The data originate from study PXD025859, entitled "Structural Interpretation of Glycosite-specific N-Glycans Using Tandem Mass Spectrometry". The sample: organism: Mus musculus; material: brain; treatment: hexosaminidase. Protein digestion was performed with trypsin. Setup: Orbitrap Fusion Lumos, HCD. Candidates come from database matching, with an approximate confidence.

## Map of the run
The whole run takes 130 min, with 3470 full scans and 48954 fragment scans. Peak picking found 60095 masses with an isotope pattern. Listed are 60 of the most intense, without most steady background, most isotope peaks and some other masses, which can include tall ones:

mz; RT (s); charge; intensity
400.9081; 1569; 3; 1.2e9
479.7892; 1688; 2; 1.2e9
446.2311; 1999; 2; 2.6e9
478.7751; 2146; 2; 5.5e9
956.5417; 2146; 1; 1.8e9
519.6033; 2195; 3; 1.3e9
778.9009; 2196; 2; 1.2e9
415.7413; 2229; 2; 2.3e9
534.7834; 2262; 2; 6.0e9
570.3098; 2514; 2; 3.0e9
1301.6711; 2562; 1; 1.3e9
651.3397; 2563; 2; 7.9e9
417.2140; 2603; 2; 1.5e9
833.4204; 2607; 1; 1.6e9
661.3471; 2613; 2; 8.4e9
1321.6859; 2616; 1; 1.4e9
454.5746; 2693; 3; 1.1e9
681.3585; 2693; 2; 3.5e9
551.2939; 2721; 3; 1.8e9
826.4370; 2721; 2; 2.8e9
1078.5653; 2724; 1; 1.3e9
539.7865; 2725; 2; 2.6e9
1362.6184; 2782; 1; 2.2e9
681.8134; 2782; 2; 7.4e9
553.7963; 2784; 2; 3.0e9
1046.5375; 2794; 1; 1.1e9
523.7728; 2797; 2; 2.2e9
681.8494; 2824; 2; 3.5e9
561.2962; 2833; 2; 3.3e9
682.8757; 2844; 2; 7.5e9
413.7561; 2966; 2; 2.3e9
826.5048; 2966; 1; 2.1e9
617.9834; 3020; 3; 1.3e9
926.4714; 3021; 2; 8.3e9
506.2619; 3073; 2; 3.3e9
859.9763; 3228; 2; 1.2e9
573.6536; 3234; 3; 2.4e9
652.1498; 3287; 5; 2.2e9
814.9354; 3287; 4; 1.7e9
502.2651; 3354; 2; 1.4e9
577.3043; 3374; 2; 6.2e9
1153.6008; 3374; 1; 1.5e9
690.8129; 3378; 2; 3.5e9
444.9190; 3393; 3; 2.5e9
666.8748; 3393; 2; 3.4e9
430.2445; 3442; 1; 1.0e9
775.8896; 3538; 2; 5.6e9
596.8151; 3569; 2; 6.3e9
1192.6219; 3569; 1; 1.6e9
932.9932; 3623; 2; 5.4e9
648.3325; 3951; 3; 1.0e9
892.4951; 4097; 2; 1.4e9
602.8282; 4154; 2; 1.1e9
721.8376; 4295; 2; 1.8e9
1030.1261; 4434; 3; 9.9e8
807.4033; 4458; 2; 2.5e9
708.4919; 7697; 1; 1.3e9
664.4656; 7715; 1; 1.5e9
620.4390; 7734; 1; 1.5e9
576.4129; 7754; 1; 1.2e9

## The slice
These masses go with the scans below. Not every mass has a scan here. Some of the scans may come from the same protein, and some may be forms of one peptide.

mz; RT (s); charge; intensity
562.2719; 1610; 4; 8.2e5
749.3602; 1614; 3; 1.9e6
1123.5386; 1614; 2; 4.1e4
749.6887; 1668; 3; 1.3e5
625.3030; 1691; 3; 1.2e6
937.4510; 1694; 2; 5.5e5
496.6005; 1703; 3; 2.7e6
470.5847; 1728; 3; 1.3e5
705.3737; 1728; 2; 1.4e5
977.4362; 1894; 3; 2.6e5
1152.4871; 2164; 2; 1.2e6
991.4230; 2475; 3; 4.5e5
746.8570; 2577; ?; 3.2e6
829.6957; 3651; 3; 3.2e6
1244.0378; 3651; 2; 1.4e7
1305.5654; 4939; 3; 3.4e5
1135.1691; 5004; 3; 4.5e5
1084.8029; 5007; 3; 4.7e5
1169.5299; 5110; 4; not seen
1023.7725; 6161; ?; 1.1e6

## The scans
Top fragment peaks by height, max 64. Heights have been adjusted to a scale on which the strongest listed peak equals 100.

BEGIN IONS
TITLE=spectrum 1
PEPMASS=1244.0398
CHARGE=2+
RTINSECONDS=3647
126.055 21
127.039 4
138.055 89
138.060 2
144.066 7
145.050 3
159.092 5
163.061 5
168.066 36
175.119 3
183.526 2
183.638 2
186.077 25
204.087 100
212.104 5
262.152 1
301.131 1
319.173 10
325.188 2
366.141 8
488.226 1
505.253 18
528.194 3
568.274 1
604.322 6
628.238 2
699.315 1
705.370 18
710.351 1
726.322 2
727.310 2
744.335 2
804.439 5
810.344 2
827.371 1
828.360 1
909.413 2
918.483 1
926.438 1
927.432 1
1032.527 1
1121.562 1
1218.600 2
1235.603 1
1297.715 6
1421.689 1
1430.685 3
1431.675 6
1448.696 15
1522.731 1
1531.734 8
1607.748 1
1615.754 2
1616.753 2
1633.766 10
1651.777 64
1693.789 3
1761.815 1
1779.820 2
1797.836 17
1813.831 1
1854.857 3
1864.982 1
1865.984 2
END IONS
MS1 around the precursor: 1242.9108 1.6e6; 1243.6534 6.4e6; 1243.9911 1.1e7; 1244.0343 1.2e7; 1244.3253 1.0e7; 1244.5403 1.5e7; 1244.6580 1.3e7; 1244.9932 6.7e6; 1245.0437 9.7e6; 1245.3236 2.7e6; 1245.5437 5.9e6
Labelled peaks: 138.055: oxonium HexNAc fragment, 144.066: oxonium HexNAc fragment, 159.092: immonium W, 168.066: oxonium HexNAc-2H2O, 175.119: y_1, 186.077: oxonium HexNAc-H2O, 204.087: oxonium HexNAc, 262.152: y_2, 301.131: int. WN, 319.173: y_3, 366.141: oxonium HexHexNAc, 488.226: y_4-NH3, 505.253: y_4, 528.194: oxonium Hex2HexNAc, 604.322: y_5, 628.238: b_5-NH3, 705.370: y_6, 726.322: b_6-H2O, 727.310: b_6-NH3, 744.335: b_6, 804.439: y_7, 827.371: b_7-H2O, 828.360: b_7-NH3, 918.483: y_8, 926.438: b_8-H2O, 927.432: b_8-NH3, 1032.527: y_9, 1218.600: y_10, 1448.696: Y0, 1651.777: Y1, 1797.836: Y1+Fuc, 1854.857: Y2
Likeliest peptide: ETWNN[Glycan:HexNAc2Hex3Fuc1]VTVWGSR
Match confidence: 0.90

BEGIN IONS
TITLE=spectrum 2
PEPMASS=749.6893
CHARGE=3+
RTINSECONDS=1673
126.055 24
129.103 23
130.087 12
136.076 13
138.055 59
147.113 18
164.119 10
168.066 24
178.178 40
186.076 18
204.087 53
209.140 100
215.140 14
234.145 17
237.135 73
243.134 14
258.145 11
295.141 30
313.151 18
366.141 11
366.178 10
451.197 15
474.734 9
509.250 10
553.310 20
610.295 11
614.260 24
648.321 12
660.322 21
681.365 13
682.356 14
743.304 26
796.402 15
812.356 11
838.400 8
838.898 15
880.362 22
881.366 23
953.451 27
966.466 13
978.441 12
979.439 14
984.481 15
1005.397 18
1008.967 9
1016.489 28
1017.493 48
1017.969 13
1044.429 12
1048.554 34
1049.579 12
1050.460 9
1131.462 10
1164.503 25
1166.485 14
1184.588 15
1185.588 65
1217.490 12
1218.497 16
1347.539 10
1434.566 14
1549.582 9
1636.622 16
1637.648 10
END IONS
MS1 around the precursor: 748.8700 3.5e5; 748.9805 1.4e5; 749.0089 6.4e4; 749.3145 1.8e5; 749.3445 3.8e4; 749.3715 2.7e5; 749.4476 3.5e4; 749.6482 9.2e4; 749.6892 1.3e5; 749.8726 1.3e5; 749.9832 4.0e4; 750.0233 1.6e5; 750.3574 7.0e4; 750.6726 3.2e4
Labelled peaks: 129.103: y_1-H2O, 130.087: y_1-NH3, 147.113: y_1, 237.135: b_2-NH3, 258.145: y_2-H2O, 366.178: b_3-NH3, 553.310: b_5, 682.356: b_6, 796.402: b_7, 966.466: b_9-H2O, 978.441: y_8, 984.481: b_9, 1164.503: y_10
Likeliest peptide: RPEAVQ[Deamidated]NTSVDASEDQKDEK
Match confidence: 0.45
Close rivals: RPEAVQN[Deamidated]TSVDASEDQKDEK (0.40)
Localization is not certain.

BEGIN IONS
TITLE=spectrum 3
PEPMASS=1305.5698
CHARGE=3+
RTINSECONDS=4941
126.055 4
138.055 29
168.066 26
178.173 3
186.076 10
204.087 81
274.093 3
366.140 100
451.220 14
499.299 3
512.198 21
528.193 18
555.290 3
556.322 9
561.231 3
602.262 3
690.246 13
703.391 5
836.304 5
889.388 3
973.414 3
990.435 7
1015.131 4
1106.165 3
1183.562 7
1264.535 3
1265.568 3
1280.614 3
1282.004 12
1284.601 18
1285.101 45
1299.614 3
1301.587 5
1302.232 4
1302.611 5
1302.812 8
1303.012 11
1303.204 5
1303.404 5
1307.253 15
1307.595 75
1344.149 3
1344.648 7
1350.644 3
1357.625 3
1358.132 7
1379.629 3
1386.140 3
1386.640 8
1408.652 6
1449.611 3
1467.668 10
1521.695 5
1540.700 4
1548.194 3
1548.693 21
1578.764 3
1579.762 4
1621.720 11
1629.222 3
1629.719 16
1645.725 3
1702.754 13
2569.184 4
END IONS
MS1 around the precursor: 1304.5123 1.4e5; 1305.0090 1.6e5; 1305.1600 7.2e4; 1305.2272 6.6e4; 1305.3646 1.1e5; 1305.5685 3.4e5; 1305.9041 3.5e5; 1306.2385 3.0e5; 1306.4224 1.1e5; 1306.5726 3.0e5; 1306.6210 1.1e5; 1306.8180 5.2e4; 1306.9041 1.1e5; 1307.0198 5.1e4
Labelled peaks: 138.055: oxonium HexNAc fragment, 168.066: oxonium HexNAc-2H2O, 186.076: oxonium HexNAc-H2O, 204.087: oxonium HexNAc, 366.140: oxonium HexHexNAc, 499.299: y_4, 512.198: oxonium HexHexNAcFuc, 528.193: oxonium Hex2HexNAc, 556.322: y_5, 602.262: b_5, 703.391: y_6, 889.388: b_7, 973.414: b_8-NH3, 990.435: b_8, 1284.601: Y1²⁺, 1285.101: Y1²⁺ iso1, 1357.625: Y1+Fuc²⁺, 1358.132: Y1+Fuc²⁺ iso1, 1386.140: Y2²⁺, 1386.640: Y2²⁺ iso1, 1548.194: Y4²⁺, 1629.222: Y5²⁺
Likeliest peptide: NNMEITWTPMNATSAFGPNLR with an N-glycan of about 1550 Da, composition not settled
Match confidence: 0.90

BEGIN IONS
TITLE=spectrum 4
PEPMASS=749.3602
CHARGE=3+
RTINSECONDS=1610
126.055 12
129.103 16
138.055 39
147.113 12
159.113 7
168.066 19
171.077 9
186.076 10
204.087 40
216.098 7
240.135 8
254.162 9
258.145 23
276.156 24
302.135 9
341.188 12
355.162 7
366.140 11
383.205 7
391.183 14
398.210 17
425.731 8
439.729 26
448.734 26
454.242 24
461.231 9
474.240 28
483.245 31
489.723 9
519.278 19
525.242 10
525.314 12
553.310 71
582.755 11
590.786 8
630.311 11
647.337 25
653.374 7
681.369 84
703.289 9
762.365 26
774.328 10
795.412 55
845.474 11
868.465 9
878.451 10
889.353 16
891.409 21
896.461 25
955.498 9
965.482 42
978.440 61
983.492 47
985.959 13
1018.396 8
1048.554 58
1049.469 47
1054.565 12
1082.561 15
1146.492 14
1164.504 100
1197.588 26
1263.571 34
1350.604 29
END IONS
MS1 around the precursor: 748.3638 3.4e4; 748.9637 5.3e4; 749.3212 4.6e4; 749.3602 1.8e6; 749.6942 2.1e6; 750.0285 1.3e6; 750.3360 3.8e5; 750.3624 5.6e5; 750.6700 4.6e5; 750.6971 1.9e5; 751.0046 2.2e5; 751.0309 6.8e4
Labelled peaks: 129.103: y_1-H2O, 147.113: y_1, 216.098: int. NT, 254.162: b_2, 258.145: y_2-H2O, 276.156: y_2, 302.135: int. SVD, 341.188: b_6²⁺, 383.205: b_3, 391.183: y_3, 398.210: b_7²⁺, 439.729: b_8-H2O²⁺, 448.734: b_8²⁺, 454.242: b_4, 483.245: b_9-H2O²⁺, 489.723: y_8²⁺, 519.278: y_4, 525.242: y_9²⁺, 525.314: a_5, 553.310: b_5, 582.755: y_10²⁺, 590.786: b_11-NH3²⁺, 630.311: y_5-NH3, 647.337: y_5, 653.374: a_6, 681.369: b_6, 762.365: y_6, 795.412: b_7, 868.465: a_8, 878.451: b_8-H2O, 891.409: y_7, 896.461: b_8, 955.498: a_9, 965.482: b_9-H2O, 978.440: y_8, 983.492: b_9, 985.959: b_18²⁺, 1049.469: y_9, 1054.565: a_10, 1082.561: b_10, 1146.492: y_10-H2O, 1164.504: y_10, 1197.588: b_11, 1263.571: y_11, 1350.604: y_12
Likeliest peptide: RPEAVQNTSVDASEDQKDEK
Match confidence: 0.99

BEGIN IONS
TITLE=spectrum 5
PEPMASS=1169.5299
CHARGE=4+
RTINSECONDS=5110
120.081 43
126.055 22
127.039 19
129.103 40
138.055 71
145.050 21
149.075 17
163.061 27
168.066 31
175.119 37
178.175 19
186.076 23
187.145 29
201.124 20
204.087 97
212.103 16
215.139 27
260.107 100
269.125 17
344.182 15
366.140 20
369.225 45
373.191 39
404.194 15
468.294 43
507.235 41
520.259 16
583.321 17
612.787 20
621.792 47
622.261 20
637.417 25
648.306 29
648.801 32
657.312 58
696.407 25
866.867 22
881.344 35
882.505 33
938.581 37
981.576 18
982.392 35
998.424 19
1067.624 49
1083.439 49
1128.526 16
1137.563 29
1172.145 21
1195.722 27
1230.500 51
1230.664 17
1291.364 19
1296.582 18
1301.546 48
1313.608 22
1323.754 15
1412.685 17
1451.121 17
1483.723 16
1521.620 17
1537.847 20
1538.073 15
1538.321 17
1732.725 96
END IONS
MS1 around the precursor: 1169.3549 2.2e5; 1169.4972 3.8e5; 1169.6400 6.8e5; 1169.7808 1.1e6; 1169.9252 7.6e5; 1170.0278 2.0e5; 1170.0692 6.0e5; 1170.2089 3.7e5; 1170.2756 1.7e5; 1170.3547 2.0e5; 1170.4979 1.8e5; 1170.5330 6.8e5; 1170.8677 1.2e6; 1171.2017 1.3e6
Labelled peaks: no ion series assigned
Likeliest peptide: unassigned

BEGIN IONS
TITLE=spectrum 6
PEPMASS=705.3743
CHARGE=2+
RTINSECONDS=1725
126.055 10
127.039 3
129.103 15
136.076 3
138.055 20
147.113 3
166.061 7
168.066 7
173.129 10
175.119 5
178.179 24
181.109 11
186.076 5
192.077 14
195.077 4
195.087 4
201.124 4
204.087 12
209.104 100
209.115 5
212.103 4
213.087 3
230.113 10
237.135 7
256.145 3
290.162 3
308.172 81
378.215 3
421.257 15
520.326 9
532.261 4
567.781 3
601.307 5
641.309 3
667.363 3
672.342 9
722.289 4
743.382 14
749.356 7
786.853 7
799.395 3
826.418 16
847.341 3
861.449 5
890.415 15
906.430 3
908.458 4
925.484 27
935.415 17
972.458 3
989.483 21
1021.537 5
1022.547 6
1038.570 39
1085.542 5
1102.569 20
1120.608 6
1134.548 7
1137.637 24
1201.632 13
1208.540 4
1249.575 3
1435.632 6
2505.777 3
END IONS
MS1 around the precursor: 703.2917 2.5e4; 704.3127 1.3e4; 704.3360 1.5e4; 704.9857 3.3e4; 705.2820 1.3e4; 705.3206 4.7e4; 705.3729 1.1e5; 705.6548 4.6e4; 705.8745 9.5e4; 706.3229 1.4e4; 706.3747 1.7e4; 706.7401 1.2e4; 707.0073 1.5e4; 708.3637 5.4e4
Labelled peaks: 181.109: a_2, 209.104: b_2, 212.103: y_2-H2O, 213.087: y_2-NH3, 230.113: y_2, 237.135: int. HV, 290.162: b_3-H2O, 308.172: b_3, 421.257: b_4, 520.326: b_5, 601.307: y_5, 667.363: b_6, 672.342: y_6, 743.382: y_7, 826.418: y_8-CH4SO, 890.415: y_8, 925.484: y_9-CH4SO, 972.458: y_9-NH3, 989.483: y_9, 1038.570: y_10-CH4SO, 1085.542: y_10-NH3, 1102.569: y_10, 1137.637: y_11-CH4SO, 1201.632: y_11
Likeliest peptide: AHVIVM[Oxidation]AATNRPN
Match confidence: 0.99

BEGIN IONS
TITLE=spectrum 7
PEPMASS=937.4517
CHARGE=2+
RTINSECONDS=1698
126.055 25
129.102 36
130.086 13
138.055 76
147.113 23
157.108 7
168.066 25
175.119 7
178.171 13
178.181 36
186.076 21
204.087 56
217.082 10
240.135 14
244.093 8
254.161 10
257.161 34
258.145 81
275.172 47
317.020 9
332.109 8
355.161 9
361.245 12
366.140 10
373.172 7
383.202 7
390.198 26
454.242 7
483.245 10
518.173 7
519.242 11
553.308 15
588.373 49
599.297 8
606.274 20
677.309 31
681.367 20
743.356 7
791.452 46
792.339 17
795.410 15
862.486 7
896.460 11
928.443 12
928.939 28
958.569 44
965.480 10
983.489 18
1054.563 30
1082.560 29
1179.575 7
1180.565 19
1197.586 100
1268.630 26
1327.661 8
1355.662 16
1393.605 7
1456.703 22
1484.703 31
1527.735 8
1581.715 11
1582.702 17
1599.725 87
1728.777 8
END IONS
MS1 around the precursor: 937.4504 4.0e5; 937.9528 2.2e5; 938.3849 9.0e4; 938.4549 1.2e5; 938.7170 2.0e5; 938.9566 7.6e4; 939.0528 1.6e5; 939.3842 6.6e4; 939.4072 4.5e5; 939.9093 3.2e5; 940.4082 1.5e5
Against scan 4, this peptide measures about 372.17 Da lighter. The peaks in common include that scan's b_5, b_6, b_7, b_8, b_9, b_10, b_11 and y_1. Moved by the same mass: scan 4's y_5 to 275.172 (y_2 here), y_6 to 390.198 (y_3 here), y_7 to 519.242 (y_4 here), y_8 to 606.274 (y_5 here), y_9 to 677.309 (y_6 here).
Labelled peaks: 129.102: y_1-H2O, 130.086: y_1-NH3, 147.113: y_1, 217.082: int. SE, 244.093: int. DQ, 254.161: b_2, 257.161: y_2-H2O, 258.145: y_2-NH3, 275.172: y_2, 332.109: int. SED, 373.172: y_3-NH3, 383.202: b_3, 390.198: y_3, 454.242: b_4, 483.245: b_9-H2O²⁺, 519.242: y_4, 553.308: b_5, 599.297: b_11²⁺, 606.274: y_5, 677.309: y_6, 681.367: b_6, 792.339: y_7, 795.410: b_7, 896.460: b_8, 928.443: prec-H2O²⁺, 928.939: prec-NH3²⁺, 965.480: b_9-H2O, 983.489: b_9, 1054.563: a_10, 1082.560: b_10, 1179.575: b_11-H2O, 1180.565: b_11-NH3, 1197.586: b_11, 1268.630: b_12, 1327.661: a_13, 1355.662: b_13, 1456.703: a_14, 1484.703: b_14, 1581.715: b_15-H2O, 1582.702: b_15-NH3, 1599.725: b_15
Likeliest peptide: RPEAVQNTSVDASEDQK
Match confidence: 0.99

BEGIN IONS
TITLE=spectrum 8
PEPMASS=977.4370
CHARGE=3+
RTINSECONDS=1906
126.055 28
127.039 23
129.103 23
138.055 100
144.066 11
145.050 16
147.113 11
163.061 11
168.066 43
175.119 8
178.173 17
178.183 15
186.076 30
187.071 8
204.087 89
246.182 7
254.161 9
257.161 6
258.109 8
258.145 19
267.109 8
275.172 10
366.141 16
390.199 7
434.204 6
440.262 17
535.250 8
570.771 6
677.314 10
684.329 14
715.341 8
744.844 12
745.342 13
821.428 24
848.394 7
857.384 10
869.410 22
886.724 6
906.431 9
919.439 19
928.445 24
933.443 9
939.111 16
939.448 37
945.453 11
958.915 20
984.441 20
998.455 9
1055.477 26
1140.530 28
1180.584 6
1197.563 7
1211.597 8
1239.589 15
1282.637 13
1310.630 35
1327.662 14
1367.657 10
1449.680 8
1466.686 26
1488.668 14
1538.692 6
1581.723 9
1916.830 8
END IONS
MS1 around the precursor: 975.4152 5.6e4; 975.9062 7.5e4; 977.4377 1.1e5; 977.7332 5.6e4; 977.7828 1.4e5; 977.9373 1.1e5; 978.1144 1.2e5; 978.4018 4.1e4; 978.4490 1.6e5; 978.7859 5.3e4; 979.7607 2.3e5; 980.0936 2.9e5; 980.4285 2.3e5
Labelled peaks: no ion series assigned
Likeliest peptide: no peptide assigned

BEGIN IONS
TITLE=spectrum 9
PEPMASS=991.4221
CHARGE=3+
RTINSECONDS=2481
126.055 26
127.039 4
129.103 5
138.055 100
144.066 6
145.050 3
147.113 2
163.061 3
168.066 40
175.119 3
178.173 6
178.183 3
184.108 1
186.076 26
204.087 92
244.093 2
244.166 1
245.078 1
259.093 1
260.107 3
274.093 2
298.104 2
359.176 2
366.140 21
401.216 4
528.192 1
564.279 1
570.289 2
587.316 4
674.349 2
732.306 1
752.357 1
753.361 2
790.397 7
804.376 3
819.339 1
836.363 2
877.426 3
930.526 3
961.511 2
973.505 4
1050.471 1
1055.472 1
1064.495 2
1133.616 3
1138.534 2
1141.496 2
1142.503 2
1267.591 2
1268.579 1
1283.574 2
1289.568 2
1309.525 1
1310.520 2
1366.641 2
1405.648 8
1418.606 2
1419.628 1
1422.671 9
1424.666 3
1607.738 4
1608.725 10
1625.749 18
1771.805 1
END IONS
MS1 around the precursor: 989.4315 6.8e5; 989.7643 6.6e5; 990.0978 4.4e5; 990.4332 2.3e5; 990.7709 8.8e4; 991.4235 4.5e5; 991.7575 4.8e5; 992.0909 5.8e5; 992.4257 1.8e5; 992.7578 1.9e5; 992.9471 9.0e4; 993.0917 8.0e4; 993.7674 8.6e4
Labelled peaks: 129.103: y_1-H2O, 138.055: oxonium HexNAc fragment, 144.066: oxonium HexNAc fragment, 147.113: y_1, 168.066: oxonium HexNAc-2H2O, 186.076: oxonium HexNAc-H2O, 204.087: oxonium HexNAc, 244.093: int. EN, 260.107: b_2, 359.176: b_3, 366.140: oxonium HexHexNAc, 528.192: oxonium Hex2HexNAc, 570.289: y_5-NH3, 587.316: y_5, 674.349: y_6, 732.306: b_6-NH3, 819.339: b_7-NH3, 836.363: b_7, 1064.495: y_9, 1422.671: Y0, 1625.749: Y1, 1771.805: Y1+Fuc
Likeliest peptide: QMVENFSPNQTK plus an N-glycan near 1550 Da; its composition is open
Match confidence: 0.90

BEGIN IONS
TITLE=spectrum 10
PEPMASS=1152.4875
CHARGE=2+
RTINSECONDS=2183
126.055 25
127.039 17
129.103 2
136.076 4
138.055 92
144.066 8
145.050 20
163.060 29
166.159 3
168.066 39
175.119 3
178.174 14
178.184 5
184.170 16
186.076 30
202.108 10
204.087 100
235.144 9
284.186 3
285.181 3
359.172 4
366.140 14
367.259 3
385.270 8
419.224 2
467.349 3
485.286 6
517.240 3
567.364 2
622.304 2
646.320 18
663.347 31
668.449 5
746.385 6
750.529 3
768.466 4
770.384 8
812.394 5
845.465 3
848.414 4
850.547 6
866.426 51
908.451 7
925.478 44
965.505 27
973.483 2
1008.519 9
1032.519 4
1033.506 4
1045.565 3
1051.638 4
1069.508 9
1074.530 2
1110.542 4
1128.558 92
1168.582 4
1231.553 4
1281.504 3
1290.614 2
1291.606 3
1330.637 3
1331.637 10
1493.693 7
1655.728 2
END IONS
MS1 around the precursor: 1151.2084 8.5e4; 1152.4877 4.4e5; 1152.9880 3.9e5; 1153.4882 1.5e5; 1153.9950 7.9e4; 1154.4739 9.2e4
Labelled peaks: 129.103: y_1-H2O, 136.076: immonium Y, 138.055: oxonium HexNAc fragment, 144.066: oxonium HexNAc fragment, 168.066: oxonium HexNAc-2H2O, 186.076: oxonium HexNAc-H2O, 204.087: oxonium HexNAc, 235.144: a_2, 359.172: int. PFN, 366.140: oxonium HexHexNAc, 419.224: y_4, 517.240: int. PFNGT, 646.320: y_6-NH3, 663.347: y_6, 925.478: Y0, 1128.558: Y1, 1331.637: Y2, 1493.693: Y3, 1655.728: Y4
Likeliest peptide: YVPFNGTK plus an N-glycan near 1378 Da; its composition is open
Match confidence: 0.90

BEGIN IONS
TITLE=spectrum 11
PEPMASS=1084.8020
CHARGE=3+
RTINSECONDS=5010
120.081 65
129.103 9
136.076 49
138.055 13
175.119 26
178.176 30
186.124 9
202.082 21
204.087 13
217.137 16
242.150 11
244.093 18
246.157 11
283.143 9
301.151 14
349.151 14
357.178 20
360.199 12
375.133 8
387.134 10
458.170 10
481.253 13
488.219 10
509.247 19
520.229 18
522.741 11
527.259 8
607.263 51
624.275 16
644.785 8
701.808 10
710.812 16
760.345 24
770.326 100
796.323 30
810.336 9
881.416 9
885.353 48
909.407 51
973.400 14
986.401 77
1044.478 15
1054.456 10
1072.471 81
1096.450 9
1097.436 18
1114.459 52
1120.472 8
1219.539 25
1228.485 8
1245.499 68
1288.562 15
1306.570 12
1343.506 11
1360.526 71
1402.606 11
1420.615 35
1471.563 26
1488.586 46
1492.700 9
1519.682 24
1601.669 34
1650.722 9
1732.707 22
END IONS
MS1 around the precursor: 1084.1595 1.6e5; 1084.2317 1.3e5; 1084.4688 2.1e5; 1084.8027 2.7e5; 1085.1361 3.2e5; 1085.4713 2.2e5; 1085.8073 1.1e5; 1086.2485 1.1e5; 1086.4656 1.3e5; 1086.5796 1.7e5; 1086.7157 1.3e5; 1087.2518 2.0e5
Labelled peaks: 120.081: immonium F, 136.076: immonium Y, 175.119: y_1, 202.082: int. SN, 242.150: int. LQ, 244.093: int. QD, 246.157: y_2, 301.151: int. SNV, 349.151: int. FSN, 357.178: int. LQD, 360.199: y_3, 375.133: int. QDM, 481.253: a_5, 488.219: int. MLQD, 509.247: b_5, 520.229: y_4, 607.263: y_5, 624.275: b_6, 644.785: b_12-H2O²⁺, 701.808: b_13-H2O²⁺, 710.812: b_13²⁺, 760.345: b_14²⁺, 770.326: y_6, 796.323: b_8, 881.416: a_9, 885.353: y_7, 909.407: b_9, 986.401: y_8, 1044.478: a_10, 1054.456: b_10-H2O, 1072.471: b_10, 1096.450: y_9-H2O, 1097.436: y_9-NH3, 1114.459: y_9, 1219.539: b_11, 1245.499: y_10, 1288.562: b_12-H2O, 1306.570: b_12, 1343.506: y_11-NH3, 1360.526: y_11, 1402.606: b_13-H2O, 1420.615: b_13, 1471.563: y_12-NH3, 1488.586: y_12, 1519.682: b_14, 1601.669: y_13, 1650.722: b_15, 1732.707: y_14
Likeliest peptide: VSQGHN[Deamidated]GDLYFSNVMLQDMQTDYSC[Carbamidomethyl]NAR selected as M+1
Match confidence: 0.90

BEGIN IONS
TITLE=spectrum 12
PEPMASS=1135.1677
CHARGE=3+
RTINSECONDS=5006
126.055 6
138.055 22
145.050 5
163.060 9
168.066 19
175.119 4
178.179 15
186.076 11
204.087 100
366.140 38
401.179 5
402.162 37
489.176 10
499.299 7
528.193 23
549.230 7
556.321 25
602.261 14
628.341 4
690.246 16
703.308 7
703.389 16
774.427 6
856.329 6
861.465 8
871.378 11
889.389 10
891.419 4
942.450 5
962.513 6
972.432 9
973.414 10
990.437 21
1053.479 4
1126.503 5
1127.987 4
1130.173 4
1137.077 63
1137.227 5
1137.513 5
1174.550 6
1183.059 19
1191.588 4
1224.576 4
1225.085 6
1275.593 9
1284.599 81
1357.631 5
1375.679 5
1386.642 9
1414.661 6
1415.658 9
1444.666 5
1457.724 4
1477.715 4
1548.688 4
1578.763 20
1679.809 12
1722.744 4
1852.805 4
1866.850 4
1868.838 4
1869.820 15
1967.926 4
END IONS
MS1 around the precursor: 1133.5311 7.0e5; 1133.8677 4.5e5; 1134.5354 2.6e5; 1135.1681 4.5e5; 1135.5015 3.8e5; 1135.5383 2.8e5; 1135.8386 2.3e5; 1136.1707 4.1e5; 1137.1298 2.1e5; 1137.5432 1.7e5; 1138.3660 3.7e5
Labelled peaks: 138.055: oxonium HexNAc fragment, 168.066: oxonium HexNAc-2H2O, 175.119: y_1, 186.076: oxonium HexNAc-H2O, 204.087: oxonium HexNAc, 366.140: oxonium HexHexNAc, 489.176: b_4, 499.299: y_4, 528.193: oxonium Hex2HexNAc, 556.321: y_5, 602.261: b_5, 703.308: b_6, 703.389: y_6, 774.427: y_7, 861.465: y_8, 871.378: b_7-H2O, 889.389: b_7, 962.513: y_9, 972.432: b_8-H2O, 973.414: b_8-NH3, 990.437: b_8, 1183.059: Y0²⁺, 1284.599: Y1²⁺, 1357.631: Y1+Fuc²⁺, 1375.679: y_13
Likeliest peptide: NNMEITWTPMN[Glycan:HexNAc2Hex3Fuc1]ATSAFGPNLR
Match confidence: 0.90

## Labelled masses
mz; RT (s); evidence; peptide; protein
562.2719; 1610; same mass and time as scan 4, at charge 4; RPEAVQNTSVDASEDQKDEK; Pde2a
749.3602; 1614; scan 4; RPEAVQNTSVDASEDQKDEK; Pde2a
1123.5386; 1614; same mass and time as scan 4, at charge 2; RPEAVQNTSVDASEDQKDEK; Pde2a
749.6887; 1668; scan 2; RPEAVQ[Deamidated]NTSVDASEDQKDEK (site uncertain); Pde2a
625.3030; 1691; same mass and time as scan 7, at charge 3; RPEAVQNTSVDASEDQK; Pde2a
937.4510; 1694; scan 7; RPEAVQNTSVDASEDQK; Pde2a
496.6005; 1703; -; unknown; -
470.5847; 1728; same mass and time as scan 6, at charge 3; AHVIVM[Oxidation]AATNRPN; Vcp
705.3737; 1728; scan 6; AHVIVM[Oxidation]AATNRPN; Vcp
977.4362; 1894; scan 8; unknown; -
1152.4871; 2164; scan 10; YVPFNGTK, glycosylated (about 1378 Da of glycan, composition uncertain); Nfasc
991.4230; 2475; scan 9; QMVENFSPNQTK with an N-glycan of about 1550 Da, composition not settled; Nfasc
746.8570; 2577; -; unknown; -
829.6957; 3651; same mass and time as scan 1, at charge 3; ETWNN[Glycan:HexNAc2Hex3Fuc1]VTVWGSR; Nfasc
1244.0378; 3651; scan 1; ETWNN[Glycan:HexNAc2Hex3Fuc1]VTVWGSR; Nfasc
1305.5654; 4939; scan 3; NNMEITWTPMNATSAFGPNLR, glycosylated (about 1550 Da of glycan, composition uncertain); Nfasc
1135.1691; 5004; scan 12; NNMEITWTPMN[Glycan:HexNAc2Hex3Fuc1]ATSAFGPNLR; Nfasc
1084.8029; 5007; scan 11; VSQGHN[Deamidated]GDLYFSNVMLQDMQTDYSC[Carbamidomethyl]NAR selected as M+1; Nfasc
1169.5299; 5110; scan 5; unknown; -
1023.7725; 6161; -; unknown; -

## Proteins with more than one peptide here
- Scans 1, 3, 9, 10, 11 and 12: 5 peptides of Neurofascin (Nfasc, Q810U3). These scans cover residues 189-216, 742-762, 774-785, 862-869 and 873-884 of its 1240 residues.
- Scans 2, 4 and 7: 2 peptides of cGMP-dependent 3',5'-cyclic phosphodiesterase (Pde2a, Q922S4). These scans cover residues 196-215 of its 939 residues.